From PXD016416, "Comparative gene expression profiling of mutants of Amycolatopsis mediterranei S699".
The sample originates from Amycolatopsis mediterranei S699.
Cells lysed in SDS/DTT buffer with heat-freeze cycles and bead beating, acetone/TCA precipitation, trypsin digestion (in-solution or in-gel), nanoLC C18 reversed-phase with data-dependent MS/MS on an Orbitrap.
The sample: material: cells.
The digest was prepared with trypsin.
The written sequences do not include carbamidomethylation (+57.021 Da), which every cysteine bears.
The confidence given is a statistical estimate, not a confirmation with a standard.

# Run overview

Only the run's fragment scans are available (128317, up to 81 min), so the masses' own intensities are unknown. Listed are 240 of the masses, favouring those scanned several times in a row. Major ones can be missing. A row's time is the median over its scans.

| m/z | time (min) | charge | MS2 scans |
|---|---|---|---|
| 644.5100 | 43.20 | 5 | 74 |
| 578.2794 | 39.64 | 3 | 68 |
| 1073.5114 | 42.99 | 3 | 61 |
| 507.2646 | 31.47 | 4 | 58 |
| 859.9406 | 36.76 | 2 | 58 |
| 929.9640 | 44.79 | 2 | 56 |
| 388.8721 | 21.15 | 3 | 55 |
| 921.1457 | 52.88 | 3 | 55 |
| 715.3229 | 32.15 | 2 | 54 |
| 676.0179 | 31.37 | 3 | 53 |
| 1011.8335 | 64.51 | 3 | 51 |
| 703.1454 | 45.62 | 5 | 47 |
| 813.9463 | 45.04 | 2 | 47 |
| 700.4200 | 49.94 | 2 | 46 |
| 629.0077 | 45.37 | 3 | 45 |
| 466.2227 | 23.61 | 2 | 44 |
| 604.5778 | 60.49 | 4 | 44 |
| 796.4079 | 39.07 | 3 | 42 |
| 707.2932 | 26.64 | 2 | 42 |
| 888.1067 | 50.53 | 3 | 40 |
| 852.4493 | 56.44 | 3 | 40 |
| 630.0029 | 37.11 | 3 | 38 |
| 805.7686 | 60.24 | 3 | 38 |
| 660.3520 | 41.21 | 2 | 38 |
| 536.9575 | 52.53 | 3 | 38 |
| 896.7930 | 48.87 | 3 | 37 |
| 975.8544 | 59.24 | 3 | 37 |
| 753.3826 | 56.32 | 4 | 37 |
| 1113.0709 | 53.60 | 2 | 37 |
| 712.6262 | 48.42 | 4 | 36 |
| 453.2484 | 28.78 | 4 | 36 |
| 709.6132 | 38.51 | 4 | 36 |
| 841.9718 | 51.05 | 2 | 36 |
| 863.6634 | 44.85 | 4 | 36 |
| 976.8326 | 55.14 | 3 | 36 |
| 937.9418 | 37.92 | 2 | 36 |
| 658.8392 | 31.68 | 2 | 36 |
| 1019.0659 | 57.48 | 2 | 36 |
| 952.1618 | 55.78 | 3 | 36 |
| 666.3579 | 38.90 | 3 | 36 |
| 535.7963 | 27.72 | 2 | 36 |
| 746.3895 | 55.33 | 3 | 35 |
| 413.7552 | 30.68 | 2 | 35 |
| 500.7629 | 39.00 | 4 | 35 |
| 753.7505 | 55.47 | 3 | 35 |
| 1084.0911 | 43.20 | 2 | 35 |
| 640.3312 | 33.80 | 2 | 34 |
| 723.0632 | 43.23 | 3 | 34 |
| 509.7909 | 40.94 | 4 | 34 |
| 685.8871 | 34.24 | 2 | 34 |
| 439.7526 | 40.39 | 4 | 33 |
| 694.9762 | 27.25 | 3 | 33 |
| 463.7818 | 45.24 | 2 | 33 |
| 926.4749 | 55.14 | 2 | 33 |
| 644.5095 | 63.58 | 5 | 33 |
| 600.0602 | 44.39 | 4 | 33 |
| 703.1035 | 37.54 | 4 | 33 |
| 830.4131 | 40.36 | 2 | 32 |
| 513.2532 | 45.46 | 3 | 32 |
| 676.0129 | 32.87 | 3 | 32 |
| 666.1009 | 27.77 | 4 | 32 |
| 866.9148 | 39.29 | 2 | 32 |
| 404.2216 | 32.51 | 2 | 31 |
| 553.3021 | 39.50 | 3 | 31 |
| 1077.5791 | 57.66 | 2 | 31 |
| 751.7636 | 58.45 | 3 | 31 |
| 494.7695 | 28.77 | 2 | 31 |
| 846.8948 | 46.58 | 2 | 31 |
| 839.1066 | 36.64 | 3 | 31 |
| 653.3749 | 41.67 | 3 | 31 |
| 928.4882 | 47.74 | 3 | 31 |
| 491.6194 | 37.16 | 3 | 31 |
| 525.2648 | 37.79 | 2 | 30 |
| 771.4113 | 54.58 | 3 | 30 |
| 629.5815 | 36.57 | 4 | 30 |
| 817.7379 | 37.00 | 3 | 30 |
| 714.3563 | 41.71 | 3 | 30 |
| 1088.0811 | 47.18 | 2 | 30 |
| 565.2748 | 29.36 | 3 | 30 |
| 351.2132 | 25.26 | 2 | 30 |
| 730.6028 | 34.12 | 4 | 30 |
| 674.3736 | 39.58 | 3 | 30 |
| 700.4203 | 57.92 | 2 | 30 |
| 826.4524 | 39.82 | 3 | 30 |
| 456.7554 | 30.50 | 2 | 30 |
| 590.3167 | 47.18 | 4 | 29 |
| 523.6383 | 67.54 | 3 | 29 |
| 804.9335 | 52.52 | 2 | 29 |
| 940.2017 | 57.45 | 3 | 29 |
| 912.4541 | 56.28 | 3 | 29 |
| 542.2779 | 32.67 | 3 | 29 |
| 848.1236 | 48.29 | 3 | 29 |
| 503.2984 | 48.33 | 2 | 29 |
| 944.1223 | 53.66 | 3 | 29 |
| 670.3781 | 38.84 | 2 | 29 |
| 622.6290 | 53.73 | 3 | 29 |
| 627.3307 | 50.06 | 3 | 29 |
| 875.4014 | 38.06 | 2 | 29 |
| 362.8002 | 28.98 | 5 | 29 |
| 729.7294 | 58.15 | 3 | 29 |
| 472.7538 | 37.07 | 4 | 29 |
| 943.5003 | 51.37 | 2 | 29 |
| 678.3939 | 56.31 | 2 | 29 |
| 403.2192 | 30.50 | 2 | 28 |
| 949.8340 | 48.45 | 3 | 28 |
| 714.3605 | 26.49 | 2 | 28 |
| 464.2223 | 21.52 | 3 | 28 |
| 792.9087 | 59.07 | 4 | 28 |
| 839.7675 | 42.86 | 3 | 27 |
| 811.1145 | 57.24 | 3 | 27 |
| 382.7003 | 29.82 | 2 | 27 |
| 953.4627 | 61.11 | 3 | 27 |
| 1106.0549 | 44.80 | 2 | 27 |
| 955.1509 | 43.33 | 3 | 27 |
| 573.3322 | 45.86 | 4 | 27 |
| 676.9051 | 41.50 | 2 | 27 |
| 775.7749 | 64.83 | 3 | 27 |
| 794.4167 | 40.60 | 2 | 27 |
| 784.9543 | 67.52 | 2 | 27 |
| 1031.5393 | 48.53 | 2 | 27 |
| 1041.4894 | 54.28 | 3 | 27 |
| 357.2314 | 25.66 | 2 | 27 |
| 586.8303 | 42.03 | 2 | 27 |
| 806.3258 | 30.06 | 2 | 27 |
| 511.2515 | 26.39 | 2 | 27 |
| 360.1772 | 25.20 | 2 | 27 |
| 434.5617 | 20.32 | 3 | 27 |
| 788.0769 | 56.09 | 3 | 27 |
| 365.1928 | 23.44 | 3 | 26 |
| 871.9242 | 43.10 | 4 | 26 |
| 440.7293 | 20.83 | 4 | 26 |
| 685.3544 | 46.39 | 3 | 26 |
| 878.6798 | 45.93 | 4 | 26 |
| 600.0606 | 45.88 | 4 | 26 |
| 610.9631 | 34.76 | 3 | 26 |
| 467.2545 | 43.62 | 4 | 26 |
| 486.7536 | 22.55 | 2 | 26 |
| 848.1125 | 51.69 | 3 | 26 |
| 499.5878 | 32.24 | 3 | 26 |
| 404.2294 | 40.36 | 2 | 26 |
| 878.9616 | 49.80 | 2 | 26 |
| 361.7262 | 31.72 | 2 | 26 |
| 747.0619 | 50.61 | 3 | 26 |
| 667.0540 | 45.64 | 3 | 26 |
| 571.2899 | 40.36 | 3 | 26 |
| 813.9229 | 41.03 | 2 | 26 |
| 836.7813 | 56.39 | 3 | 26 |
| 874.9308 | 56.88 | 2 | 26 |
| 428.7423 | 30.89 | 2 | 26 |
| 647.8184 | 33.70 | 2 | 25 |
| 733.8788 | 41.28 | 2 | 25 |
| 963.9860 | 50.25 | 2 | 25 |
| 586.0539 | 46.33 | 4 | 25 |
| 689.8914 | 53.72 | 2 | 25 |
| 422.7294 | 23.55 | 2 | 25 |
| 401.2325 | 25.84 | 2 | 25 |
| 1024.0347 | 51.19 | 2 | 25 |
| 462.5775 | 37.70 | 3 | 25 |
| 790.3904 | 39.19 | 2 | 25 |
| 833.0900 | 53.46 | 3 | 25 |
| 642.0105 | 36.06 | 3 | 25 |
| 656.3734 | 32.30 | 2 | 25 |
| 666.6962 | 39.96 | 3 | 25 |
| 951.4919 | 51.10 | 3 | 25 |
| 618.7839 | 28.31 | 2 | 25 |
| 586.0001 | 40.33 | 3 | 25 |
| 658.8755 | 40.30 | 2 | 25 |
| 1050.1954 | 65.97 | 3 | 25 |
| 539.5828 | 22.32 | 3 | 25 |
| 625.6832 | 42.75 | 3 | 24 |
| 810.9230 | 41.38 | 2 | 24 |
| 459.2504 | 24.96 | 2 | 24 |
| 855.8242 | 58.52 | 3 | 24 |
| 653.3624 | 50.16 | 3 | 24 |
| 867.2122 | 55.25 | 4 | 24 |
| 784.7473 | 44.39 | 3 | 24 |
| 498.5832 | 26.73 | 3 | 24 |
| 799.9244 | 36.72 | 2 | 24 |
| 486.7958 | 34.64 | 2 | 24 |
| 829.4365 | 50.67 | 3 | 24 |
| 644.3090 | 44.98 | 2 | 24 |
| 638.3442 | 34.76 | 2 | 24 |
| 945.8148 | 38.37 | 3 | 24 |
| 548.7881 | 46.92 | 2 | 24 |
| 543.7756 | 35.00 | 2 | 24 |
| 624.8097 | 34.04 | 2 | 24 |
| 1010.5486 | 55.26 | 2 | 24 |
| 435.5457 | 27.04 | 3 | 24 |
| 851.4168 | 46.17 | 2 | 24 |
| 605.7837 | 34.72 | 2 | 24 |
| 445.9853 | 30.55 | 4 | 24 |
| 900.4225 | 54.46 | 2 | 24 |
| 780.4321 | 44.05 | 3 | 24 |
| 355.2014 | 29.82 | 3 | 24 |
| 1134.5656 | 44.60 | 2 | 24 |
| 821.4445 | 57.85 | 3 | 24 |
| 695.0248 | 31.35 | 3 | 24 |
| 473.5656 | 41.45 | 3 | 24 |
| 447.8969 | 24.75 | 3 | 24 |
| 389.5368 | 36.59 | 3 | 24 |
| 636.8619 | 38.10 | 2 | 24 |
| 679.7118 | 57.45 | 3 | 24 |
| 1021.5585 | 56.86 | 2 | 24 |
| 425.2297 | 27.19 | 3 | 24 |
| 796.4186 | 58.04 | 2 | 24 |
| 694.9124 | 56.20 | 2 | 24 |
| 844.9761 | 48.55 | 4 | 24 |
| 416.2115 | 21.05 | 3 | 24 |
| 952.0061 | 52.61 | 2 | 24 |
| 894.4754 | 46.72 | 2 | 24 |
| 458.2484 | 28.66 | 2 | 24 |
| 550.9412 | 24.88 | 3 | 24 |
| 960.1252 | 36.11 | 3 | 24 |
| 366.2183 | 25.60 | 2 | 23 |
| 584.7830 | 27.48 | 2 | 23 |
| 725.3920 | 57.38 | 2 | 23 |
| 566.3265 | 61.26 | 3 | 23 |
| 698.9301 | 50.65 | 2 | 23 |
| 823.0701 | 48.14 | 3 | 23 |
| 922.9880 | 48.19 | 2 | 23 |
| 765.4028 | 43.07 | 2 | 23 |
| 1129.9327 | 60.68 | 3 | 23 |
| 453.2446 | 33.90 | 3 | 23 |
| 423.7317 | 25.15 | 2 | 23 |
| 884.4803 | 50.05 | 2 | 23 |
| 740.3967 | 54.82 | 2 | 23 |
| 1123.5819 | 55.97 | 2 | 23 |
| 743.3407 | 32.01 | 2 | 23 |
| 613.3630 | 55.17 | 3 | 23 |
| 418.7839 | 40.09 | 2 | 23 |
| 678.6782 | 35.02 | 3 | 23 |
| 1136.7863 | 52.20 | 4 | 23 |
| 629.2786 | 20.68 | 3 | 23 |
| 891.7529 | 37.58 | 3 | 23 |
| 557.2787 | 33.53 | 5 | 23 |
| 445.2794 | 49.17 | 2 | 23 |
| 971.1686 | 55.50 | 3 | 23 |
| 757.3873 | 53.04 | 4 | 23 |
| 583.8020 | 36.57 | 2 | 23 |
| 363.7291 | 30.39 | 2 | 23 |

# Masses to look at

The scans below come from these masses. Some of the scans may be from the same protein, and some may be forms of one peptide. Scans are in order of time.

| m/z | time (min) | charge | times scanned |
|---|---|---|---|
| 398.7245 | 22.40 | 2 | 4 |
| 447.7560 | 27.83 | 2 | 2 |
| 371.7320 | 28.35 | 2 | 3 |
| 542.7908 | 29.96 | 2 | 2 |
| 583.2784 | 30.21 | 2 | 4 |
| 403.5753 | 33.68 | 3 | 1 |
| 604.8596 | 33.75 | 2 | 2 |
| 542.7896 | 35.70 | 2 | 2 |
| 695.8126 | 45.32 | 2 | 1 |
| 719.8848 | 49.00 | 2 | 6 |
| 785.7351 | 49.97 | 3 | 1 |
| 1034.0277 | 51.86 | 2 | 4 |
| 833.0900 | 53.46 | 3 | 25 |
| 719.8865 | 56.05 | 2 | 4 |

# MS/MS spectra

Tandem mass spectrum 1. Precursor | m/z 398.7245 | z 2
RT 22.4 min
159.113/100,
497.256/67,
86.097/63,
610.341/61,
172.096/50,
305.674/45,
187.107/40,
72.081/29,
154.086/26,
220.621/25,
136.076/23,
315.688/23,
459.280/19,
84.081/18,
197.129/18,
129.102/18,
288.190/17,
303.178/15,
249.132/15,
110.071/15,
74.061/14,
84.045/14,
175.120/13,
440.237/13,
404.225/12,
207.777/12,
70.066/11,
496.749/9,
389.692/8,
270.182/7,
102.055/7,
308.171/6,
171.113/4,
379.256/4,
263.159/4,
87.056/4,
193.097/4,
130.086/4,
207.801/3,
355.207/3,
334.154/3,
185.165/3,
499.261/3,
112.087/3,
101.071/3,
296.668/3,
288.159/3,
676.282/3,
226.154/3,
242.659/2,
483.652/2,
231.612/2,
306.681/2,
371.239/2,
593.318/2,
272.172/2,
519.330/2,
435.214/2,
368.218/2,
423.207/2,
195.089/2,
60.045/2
Sequence: SVLGHGAR
Match probability: 0.99
Source protein: Mannose-1-phosphate guanylyltransferase (RAM_05170, A0A9R0NS14)
Fragment ions: y1 175.12; y3 303.18; y4 440.24; y4(2+) 220.62; y5 497.26; y5(2+) 249.13; y6 610.34; y6(2+) 305.67; y7(2+) 355.21; b2 187.11; y4-17 423.21; y6-17 593.32; a1 60.05; a2 159.11; int. LG 171.11; int. GH 195.09; int. VLG 270.18; int. LGH 308.17; immonium V 72.08; immonium L/I 86.10; immonium H 110.07; immonium R-17 112.09

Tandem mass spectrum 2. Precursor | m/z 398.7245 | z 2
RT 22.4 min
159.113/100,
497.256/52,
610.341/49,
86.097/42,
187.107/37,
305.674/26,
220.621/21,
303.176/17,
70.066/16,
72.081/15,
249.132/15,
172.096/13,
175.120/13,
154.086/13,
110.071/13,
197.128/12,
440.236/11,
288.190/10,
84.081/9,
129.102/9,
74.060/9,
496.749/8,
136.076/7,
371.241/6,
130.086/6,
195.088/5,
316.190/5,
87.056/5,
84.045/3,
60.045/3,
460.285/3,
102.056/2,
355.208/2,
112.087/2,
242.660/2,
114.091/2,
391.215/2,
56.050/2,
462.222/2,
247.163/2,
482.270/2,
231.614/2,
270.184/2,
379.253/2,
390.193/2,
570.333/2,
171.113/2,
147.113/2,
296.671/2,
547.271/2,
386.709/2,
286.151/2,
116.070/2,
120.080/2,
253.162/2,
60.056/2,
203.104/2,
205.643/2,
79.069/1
The same precursor as scan 1 and at about the same time. Shared peaks include scan 1's y3, y4, y4(2+), y5, y5(2+), y6, y6(2+) and y7(2+).
Sequence: SVLGHGAR
Match probability: 0.99
Source protein: Mannose-1-phosphate guanylyltransferase (RAM_05170, A0A9R0NS14)
Fragment ions: y1 175.12; y3 303.18; y4 440.24; y4(2+) 220.62; y5 497.26; y5(2+) 249.13; y6 610.34; y6(2+) 305.67; y7(2+) 355.21; b2 187.11; y3-17 286.15; a1 60.05; a2 159.11; int. LG 171.11; int. GH 195.09; immonium V 72.08; immonium L/I 86.10; immonium H 110.07; immonium R-17 112.09

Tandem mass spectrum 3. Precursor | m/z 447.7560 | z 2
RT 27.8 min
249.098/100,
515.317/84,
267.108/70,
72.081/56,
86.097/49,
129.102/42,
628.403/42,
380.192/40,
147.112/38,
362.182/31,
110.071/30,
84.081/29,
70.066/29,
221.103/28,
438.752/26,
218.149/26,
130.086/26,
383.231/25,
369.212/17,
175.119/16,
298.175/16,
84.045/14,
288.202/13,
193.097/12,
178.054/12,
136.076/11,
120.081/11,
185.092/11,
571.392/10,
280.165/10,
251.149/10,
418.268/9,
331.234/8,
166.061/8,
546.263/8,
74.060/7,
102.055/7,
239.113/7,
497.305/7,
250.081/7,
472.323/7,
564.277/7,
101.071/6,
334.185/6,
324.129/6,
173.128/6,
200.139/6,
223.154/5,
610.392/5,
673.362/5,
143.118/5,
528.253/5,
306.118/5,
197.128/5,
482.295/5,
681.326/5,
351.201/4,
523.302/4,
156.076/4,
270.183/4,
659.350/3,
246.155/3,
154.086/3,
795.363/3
Sequence: EHLPSIAK
Match probability: 0.99
Source protein: NADH-quinone oxidoreductase subunit C (nuoC, A0A9R0NQZ6)
Fragment ions: y1 147.11; y2 218.15; y3 331.23; y4 418.27; y5 515.32; y6 628.40; y7(2+) 383.23; b2 267.11; b3 380.19; b5 564.28; y1-18 129.10; y1-17 130.09; y2-18 200.14; y5-18 497.31; y6-18 610.39; b2-18 249.10; b3-18 362.18; b5-18 546.26; b6-18 659.35; a1 102.06; a2 239.11; prec-18(2+) 438.75; int. PS 185.09; int. HL-28 223.15; int. HL 251.15; int. LPS-18 280.17; int. LPS 298.18; int. PSIA 369.21; immonium P 70.07; immonium E-18 84.05; immonium K-17 84.08; immonium L/I 86.10; immonium H 110.07

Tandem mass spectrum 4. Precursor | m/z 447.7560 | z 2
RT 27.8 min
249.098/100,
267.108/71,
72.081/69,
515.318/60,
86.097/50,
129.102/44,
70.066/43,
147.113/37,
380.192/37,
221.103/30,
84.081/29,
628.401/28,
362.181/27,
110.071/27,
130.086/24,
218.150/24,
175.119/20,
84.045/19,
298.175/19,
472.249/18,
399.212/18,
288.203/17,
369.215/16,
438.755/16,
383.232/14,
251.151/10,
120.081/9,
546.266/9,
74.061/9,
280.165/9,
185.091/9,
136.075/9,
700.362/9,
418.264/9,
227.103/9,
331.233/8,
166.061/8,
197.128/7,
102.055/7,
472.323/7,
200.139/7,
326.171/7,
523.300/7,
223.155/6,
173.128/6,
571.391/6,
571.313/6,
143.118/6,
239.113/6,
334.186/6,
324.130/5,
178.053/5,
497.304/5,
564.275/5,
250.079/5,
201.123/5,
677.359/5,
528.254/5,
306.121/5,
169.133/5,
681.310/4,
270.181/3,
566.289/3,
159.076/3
The same precursor as scan 3 and at about the same time. Recurring here: that scan's b5, y1, y2, y3, y4, y5, y6 and y7(2+).
Sequence: EHLPSIAK
Match probability: 0.99
Source protein: NADH-quinone oxidoreductase subunit C (nuoC, A0A9R0NQZ6)
Fragment ions: y1 147.11; y2 218.15; y3 331.23; y4 418.26; y5 515.32; y6 628.40; y7(2+) 383.23; b2 267.11; b3 380.19; b5 564.28; b6 677.36; y1-18 129.10; y1-17 130.09; y2-18 200.14; y2-17 201.12; y5-18 497.30; b2-18 249.10; b3-18 362.18; b5-18 546.27; a1 102.06; a2 239.11; int. PS 185.09; int. HL-28 223.16; int. HL 251.15; int. LPS-18 280.17; int. LPS 298.18; int. PSIA 369.22; immonium P 70.07; immonium E-18 84.05; immonium K-17 84.08; immonium L/I 86.10; immonium H 110.07

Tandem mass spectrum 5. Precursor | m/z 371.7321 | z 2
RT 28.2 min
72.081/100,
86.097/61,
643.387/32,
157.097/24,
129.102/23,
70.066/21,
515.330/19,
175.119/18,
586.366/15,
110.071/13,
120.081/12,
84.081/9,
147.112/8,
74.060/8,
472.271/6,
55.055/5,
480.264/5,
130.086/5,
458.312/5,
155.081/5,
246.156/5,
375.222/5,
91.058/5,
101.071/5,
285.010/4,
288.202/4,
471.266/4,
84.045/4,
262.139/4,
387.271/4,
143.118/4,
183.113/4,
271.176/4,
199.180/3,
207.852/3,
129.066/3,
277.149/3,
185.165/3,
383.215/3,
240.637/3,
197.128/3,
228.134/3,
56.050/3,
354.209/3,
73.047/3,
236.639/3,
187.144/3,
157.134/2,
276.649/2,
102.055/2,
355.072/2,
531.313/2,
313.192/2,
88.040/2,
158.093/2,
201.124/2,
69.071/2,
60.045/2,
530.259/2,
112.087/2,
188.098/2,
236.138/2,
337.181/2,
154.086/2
Sequence: VGAGAVLR
Match probability: 0.99
Source protein: Mannose-1-phosphate guanylyltransferase (RAM_05170, A0A9R0NS14)
Fragment ions: y1 175.12; y2 288.20; y3 387.27; y4 458.31; y5 515.33; y6 586.37; y7 643.39; b2 157.10; b3 228.13; y1-17 158.09; y2-17 271.18; a2 129.10; int. GA-28 101.07; int. GA 129.07; immonium V 72.08; immonium L/I 86.10; immonium R-17 112.09

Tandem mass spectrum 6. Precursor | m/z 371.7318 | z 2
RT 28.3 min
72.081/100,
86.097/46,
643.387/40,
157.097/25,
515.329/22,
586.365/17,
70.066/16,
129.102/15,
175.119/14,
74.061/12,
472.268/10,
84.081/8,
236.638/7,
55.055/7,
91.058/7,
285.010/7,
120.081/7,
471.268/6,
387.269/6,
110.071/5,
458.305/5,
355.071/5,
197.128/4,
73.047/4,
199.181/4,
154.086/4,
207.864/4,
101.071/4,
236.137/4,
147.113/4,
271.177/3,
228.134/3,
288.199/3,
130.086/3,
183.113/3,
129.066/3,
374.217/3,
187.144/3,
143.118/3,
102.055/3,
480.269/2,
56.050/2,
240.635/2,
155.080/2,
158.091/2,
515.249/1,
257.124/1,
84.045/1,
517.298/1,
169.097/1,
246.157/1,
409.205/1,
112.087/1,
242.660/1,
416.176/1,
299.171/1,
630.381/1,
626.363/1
The same precursor as scan 5 and at about the same time. Recurring here: scan 5's b3, y1, y2, y3, y4, y5, y6 and y7.
Sequence: VGAGAVLR
Match probability: 0.99
Source protein: Mannose-1-phosphate guanylyltransferase (RAM_05170, A0A9R0NS14)
Fragment ions: y1 175.12; y2 288.20; y3 387.27; y4 458.31; y5 515.33; y6 586.37; y7 643.39; b2 157.10; b3 228.13; y1-17 158.09; y2-17 271.18; y7-17 626.36; a2 129.10; int. GA-28 101.07; int. GA 129.07; int. GAGA 257.12; int. AGAV 299.17; immonium V 72.08; immonium L/I 86.10; immonium R-17 112.09

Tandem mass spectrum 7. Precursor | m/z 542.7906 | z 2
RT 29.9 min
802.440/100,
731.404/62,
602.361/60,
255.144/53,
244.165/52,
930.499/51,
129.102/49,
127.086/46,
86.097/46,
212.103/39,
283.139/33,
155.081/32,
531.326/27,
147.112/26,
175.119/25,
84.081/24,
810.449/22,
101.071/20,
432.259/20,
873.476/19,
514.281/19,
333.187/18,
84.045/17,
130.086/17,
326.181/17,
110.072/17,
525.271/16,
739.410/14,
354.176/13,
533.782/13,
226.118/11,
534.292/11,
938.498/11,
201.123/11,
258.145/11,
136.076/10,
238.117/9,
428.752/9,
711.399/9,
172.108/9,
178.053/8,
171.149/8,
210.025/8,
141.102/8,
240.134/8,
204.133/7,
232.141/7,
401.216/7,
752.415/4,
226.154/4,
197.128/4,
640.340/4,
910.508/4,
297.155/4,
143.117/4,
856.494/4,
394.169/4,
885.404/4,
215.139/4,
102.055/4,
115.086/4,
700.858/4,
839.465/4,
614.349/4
Sequence: GPGAAEAVVTGR
Match probability: 0.99
Source protein: NADH-quinone oxidoreductase subunit C (nuoC, A0A9R0NQZ6)
Fragment ions: y1 175.12; y2 232.14; y3 333.19; y4 432.26; y5 531.33; y6 602.36; y7 731.40; y8 802.44; y9 873.48; y10 930.50; y11(2+) 514.28; b2 155.08; b3 212.10; b4 283.14; b5 354.18; a2 127.09; a4 255.14; a5 326.18; prec-18(2+) 533.78; int. VT 201.12; int. PGA 226.12; int. VTG-18 240.13; int. VTG 258.15; int. PGAA 297.16; immonium E-18 84.05; immonium E 102.06

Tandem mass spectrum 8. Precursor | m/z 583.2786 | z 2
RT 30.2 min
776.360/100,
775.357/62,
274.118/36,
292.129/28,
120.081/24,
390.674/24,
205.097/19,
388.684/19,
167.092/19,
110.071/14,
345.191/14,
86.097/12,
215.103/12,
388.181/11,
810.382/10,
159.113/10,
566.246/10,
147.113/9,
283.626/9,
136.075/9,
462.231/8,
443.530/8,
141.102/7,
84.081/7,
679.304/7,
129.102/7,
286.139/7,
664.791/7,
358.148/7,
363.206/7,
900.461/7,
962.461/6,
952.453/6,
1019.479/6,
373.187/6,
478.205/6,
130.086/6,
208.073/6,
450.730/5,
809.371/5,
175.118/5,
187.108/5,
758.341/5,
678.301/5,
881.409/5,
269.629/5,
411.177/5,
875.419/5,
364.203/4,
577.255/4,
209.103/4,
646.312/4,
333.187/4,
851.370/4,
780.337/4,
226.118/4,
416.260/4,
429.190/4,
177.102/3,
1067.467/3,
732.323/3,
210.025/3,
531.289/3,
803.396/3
Sequence: FGSVPTDETGR
Match probability: 0.99
Source protein: Mannose-1-phosphate guanylyltransferase (RAM_05170, A0A9R0NS14)
Fragment ions: y1 175.12; y3 333.19; y4 462.23; y5 577.26; y6 678.30; y7 775.36; y7(2+) 388.18; b2 205.10; b3 292.13; b3-18 274.12; b4-18 373.19; a2 177.10; immonium F 120.08

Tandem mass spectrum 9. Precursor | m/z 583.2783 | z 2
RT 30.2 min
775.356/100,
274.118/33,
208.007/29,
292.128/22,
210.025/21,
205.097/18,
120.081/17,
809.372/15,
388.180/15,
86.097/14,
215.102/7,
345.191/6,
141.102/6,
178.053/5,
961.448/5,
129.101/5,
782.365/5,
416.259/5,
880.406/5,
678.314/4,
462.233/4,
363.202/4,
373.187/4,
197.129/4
Same precursor as scan 8 and at about the same time. The peaks in common include that scan's b2, b3, y4, y6, y7 and y7(2+).
Sequence: FGSVPTDETGR
Match probability: 0.99
Source protein: Mannose-1-phosphate guanylyltransferase (RAM_05170, A0A9R0NS14)
Fragment ions: y4 462.23; y6 678.31; y7 775.36; y7(2+) 388.18; y9 961.45; b2 205.10; b3 292.13; b3-18 274.12; b4-18 373.19; int. VP 197.13; immonium F 120.08

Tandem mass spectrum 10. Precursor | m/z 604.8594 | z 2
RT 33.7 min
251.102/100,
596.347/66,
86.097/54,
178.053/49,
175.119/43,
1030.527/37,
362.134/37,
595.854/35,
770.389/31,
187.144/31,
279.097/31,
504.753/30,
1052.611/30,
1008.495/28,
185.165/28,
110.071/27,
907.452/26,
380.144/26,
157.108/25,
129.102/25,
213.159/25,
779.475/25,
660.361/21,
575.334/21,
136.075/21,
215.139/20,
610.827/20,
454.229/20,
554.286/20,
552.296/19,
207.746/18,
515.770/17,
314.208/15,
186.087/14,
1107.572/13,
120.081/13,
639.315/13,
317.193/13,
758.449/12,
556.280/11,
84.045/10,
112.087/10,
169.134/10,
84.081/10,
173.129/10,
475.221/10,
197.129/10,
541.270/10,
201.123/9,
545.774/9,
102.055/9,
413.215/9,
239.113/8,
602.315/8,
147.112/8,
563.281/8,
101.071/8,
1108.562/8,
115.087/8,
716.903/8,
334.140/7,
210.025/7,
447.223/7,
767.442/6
Sequence: RPVIEAIPTGR
Match probability: 0.90
Source protein: Mannose-1-phosphate guanylyltransferase (RAM_05170, A0A9R0NS14)
Fragment ions: y1 175.12; y10 1052.61; b7 779.48; y1-18 157.11; y4-17 413.22; prec-18(2+) 595.85; prec-17(2+) 596.35; immonium E-18 84.05; immonium L/I 86.10; immonium E 102.06; immonium R-17 112.09

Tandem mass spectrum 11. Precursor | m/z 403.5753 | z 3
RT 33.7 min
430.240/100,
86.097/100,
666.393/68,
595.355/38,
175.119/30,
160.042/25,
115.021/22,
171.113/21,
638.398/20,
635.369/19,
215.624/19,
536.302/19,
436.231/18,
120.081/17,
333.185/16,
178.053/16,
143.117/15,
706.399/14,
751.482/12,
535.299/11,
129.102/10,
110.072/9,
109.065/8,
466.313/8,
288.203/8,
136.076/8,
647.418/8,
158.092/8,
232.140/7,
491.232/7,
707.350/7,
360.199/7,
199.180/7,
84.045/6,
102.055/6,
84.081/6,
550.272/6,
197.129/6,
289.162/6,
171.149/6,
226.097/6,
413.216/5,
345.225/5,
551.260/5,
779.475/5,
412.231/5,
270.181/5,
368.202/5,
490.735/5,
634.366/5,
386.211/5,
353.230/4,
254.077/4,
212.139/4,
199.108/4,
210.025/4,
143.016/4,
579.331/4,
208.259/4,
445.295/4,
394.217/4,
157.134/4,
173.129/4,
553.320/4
Sequence: RPVIEAIPTGR
Match probability: 0.99
Source protein: Mannose-1-phosphate guanylyltransferase (RAM_05170, A0A9R0NS14)
Fragment ions: y1 175.12; y2 232.14; y3 333.19; y4 430.24; y4(2+) 215.62; b3 353.23; b4 466.31; b5 595.36; b6 666.39; b7 779.48; y1-17 158.09; y4-18 412.23; y4-17 413.22; a6 638.40; a7 751.48; int. PT-28 171.11; int. PV 197.13; int. PT 199.11; immonium E-18 84.05; immonium L/I 86.10; immonium E 102.06

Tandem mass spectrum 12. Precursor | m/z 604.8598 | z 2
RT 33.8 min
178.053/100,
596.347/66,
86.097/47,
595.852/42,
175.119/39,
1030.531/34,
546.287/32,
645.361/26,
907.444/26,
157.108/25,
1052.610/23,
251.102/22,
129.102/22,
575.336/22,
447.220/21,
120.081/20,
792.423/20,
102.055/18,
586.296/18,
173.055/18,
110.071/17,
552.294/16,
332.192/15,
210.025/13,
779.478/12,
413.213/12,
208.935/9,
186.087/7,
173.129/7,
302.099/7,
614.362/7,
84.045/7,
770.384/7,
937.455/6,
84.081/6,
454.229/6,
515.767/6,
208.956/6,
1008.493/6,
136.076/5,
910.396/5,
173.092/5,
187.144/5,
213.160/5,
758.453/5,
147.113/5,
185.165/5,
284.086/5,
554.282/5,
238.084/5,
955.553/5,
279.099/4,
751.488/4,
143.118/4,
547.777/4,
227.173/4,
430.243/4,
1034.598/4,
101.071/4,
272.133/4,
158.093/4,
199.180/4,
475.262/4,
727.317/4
Same precursor as scan 10 and at about the same time. Recurring here: scan 10's b7, y1 and y10.
Sequence: RPVIEAIPTGR
Match probability: 0.99
Source protein: Mannose-1-phosphate guanylyltransferase (RAM_05170, A0A9R0NS14)
Fragment ions: y1 175.12; y4 430.24; y6 614.36; y9 955.55; y10 1052.61; b7 779.48; b10 1034.60; y1-18 157.11; y1-17 158.09; y4-17 413.21; prec-18(2+) 595.85; prec-17(2+) 596.35; immonium E-18 84.05; immonium L/I 86.10; immonium E 102.06

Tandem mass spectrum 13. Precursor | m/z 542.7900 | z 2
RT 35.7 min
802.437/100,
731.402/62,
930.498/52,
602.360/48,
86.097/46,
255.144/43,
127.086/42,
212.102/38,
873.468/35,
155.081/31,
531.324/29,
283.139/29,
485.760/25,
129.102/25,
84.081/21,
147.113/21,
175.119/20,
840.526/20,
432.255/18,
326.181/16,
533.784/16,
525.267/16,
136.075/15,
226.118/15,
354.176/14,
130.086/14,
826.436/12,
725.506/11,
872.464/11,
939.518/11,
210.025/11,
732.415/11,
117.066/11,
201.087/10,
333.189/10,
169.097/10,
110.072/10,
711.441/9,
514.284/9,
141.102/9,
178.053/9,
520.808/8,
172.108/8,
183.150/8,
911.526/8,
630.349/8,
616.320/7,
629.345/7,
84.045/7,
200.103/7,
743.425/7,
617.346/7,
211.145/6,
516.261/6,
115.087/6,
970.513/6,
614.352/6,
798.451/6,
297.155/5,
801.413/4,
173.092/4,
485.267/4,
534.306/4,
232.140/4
Same precursor as scan 7, but 6 min later. Shared peaks include that scan's y3, y4, y5, y6, y7, y8, y10 and y11(2+).
Sequence: GPGAAEAVVTGR
Match probability: 0.99
Source protein: NADH-quinone oxidoreductase subunit C (nuoC, A0A9R0NQZ6)
Fragment ions: y1 175.12; y2 232.14; y3 333.19; y4 432.26; y5 531.32; y6 602.36; y7 731.40; y8 802.44; y10 930.50; y11(2+) 514.28; b2 155.08; b3 212.10; b4 283.14; b5 354.18; a2 127.09; a4 255.14; a5 326.18; prec-18(2+) 533.78; int. AE-28 173.09; int. GAA 200.10; int. AE 201.09; int. PGA 226.12; int. PGAA 297.16; immonium E-18 84.05

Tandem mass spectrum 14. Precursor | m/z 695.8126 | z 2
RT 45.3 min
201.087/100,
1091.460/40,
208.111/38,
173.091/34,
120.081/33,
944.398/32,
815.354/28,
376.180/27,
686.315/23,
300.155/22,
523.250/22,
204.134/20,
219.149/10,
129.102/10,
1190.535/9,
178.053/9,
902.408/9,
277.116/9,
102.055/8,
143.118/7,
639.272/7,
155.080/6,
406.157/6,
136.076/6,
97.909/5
Sequence: AEVFEEYFGDGK
Match probability: 0.99
Source protein: Mannose-1-phosphate guanylyltransferase (RAM_05170, A0A9R0NS14)
Fragment ions: y2 204.13; y4 376.18; y5 523.25; y6 686.32; y7 815.35; y8 944.40; y9 1091.46; y10 1190.54; b2 201.09; b3 300.16; y1-18 129.10; a2 173.09; int. FE 277.12; int. FEE 406.16; immonium E 102.06; immonium F 120.08; immonium Y 136.08

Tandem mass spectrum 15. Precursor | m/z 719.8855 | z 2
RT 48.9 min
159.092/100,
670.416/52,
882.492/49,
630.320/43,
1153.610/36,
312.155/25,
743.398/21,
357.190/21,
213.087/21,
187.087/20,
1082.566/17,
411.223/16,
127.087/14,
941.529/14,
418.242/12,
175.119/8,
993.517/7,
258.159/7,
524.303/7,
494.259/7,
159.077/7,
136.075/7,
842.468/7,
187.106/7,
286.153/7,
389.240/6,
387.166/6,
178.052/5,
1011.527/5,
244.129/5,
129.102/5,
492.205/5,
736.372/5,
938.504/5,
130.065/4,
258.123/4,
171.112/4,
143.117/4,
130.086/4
Sequence: VWPDVVLPDGSVR
Match probability: 0.95
Source protein: Mannose-1-phosphate guanylyltransferase (RAM_05170, A0A9R0NS14)
Fragment ions: y1 175.12; y4 418.24; y6 630.32; y7 743.40; y8 842.47; y9 941.53; y11 1153.61; b2 286.15; a2 258.16; int. SV 187.11; int. PD 213.09; int. GSV 244.13; int. PDV 312.16; int. PDVV 411.22; int. PDVVL 524.30; immonium W 159.09
Looks chimeric with: GLWAEPDPALLEK/2 at m/z 719.88, with b2 171.11; b3 357.19; y3 389.24; y8 882.49; y9 1011.53; y10 1082.57

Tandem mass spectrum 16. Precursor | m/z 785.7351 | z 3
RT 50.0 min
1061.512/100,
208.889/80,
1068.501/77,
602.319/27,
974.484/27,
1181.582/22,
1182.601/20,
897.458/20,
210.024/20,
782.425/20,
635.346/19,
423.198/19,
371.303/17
Sequence: ADHVIVFNGDIISGSDLGEQLR
Match probability: 0.90
Source protein: Mannose-1-phosphate guanylyltransferase (RAM_05170, A0A9R0NS14)
Fragment ions: y5 602.32; y9 974.48; y10 1061.51; b4 423.20; b6 635.35; b10 1068.50; b11 1181.58

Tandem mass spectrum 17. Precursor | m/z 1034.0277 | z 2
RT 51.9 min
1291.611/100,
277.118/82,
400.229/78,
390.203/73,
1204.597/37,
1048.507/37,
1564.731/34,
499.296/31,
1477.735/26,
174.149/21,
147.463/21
Sequence: FELLSSVSGVDYGVDVPQR
Match probability: 0.99
Source protein: NADH-quinone oxidoreductase subunit C (nuoC, A0A9R0NQZ6)
Fragment ions: y3 400.23; y4 499.30; y9 1048.51; y11 1204.60; y12 1291.61; y14 1477.74; y15 1564.73; b2 277.12; b3 390.20

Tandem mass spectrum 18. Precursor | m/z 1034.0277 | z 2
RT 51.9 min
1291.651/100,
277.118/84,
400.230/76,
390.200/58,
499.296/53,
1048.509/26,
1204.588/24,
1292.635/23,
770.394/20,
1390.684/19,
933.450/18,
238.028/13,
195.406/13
The same precursor as scan 17 and at about the same time. The peaks in common include scan 17's b2, b3, y3, y4, y9 and y11.
Sequence: FELLSSVSGVDYGVDVPQR
Match probability: 0.90
Source protein: NADH-quinone oxidoreductase subunit C (nuoC, A0A9R0NQZ6)
Fragment ions: y3 400.23; y4 499.30; y9 1048.51; y11 1204.59; y13 1390.68; b2 277.12; b3 390.20

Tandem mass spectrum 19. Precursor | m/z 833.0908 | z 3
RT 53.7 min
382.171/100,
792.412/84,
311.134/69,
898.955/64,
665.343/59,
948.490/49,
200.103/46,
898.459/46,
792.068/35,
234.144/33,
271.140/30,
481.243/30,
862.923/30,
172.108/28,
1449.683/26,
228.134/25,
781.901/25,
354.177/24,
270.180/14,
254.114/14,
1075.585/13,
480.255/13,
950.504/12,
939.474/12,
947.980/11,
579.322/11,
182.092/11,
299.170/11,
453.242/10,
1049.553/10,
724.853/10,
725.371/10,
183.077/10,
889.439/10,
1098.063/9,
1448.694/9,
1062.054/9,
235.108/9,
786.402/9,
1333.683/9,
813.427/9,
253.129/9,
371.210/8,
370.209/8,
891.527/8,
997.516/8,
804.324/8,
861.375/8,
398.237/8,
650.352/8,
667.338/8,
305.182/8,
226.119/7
Sequence: not identified

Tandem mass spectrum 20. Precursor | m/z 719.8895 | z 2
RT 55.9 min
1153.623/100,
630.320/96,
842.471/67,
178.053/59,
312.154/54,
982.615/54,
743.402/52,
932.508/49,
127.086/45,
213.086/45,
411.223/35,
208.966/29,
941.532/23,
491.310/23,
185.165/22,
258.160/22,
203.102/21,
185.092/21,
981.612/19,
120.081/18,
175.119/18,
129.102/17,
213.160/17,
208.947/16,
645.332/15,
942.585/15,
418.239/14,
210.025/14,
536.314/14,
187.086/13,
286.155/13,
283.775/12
Same precursor as scan 15, but 7 min later. Shared peaks include that scan's b2, y1, y4, y6, y7, y8, y9 and y11.
Sequence: VWPDVVLPDGSVR
Match probability: 0.99
Source protein: Mannose-1-phosphate guanylyltransferase (RAM_05170, A0A9R0NS14)
Fragment ions: y1 175.12; y4 418.24; y6 630.32; y7 743.40; y8 842.47; y9 941.53; y11 1153.62; b2 286.16; a2 258.16; int. PDV 312.15; int. PDVV 411.22

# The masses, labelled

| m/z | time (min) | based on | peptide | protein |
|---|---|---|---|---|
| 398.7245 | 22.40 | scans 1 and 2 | SVLGHGAR | Mannose-1-phosphate guanylyltransferase (A0A9R0NS14) |
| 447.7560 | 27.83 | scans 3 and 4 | EHLPSIAK | nuoC |
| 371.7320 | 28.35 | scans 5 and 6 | VGAGAVLR | Mannose-1-phosphate guanylyltransferase (A0A9R0NS14) |
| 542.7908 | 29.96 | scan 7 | GPGAAEAVVTGR | nuoC |
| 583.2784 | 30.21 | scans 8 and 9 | FGSVPTDETGR | Mannose-1-phosphate guanylyltransferase (A0A9R0NS14) |
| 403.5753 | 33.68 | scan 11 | RPVIEAIPTGR | Mannose-1-phosphate guanylyltransferase (A0A9R0NS14) |
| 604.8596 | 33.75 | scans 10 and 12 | RPVIEAIPTGR | Mannose-1-phosphate guanylyltransferase (A0A9R0NS14) |
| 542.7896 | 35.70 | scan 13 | GPGAAEAVVTGR | nuoC |
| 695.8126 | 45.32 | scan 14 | AEVFEEYFGDGK | Mannose-1-phosphate guanylyltransferase (A0A9R0NS14) |
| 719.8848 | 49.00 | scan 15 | VWPDVVLPDGSVR | Mannose-1-phosphate guanylyltransferase (A0A9R0NS14) |
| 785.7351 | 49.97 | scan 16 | ADHVIVFNGDIISGSDLGEQLR | Mannose-1-phosphate guanylyltransferase (A0A9R0NS14) |
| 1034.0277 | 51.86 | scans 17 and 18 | FELLSSVSGVDYGVDVPQR | nuoC |
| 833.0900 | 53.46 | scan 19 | unknown | - |
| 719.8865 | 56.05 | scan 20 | VWPDVVLPDGSVR | Mannose-1-phosphate guanylyltransferase (A0A9R0NS14) |

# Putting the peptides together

- Scans 1, 2, 5, 6, 8, 9, 10, 11, 12, 14, 15, 16 and 20: 7 peptides of Mannose-1-phosphate guanylyltransferase (RAM_05170, A0A9R0NS14). These scans cover residues 66-77, 107-128, 150-160, 185-195, 308-323 and 345-357 of its 362 residues.
- Scans 3, 4, 7, 13, 17 and 18: 3 peptides of NADH-quinone oxidoreductase subunit C (nuoC, A0A9R0NQZ6). These scans cover residues 25-36, 112-119 and 129-147 of its 249 residues.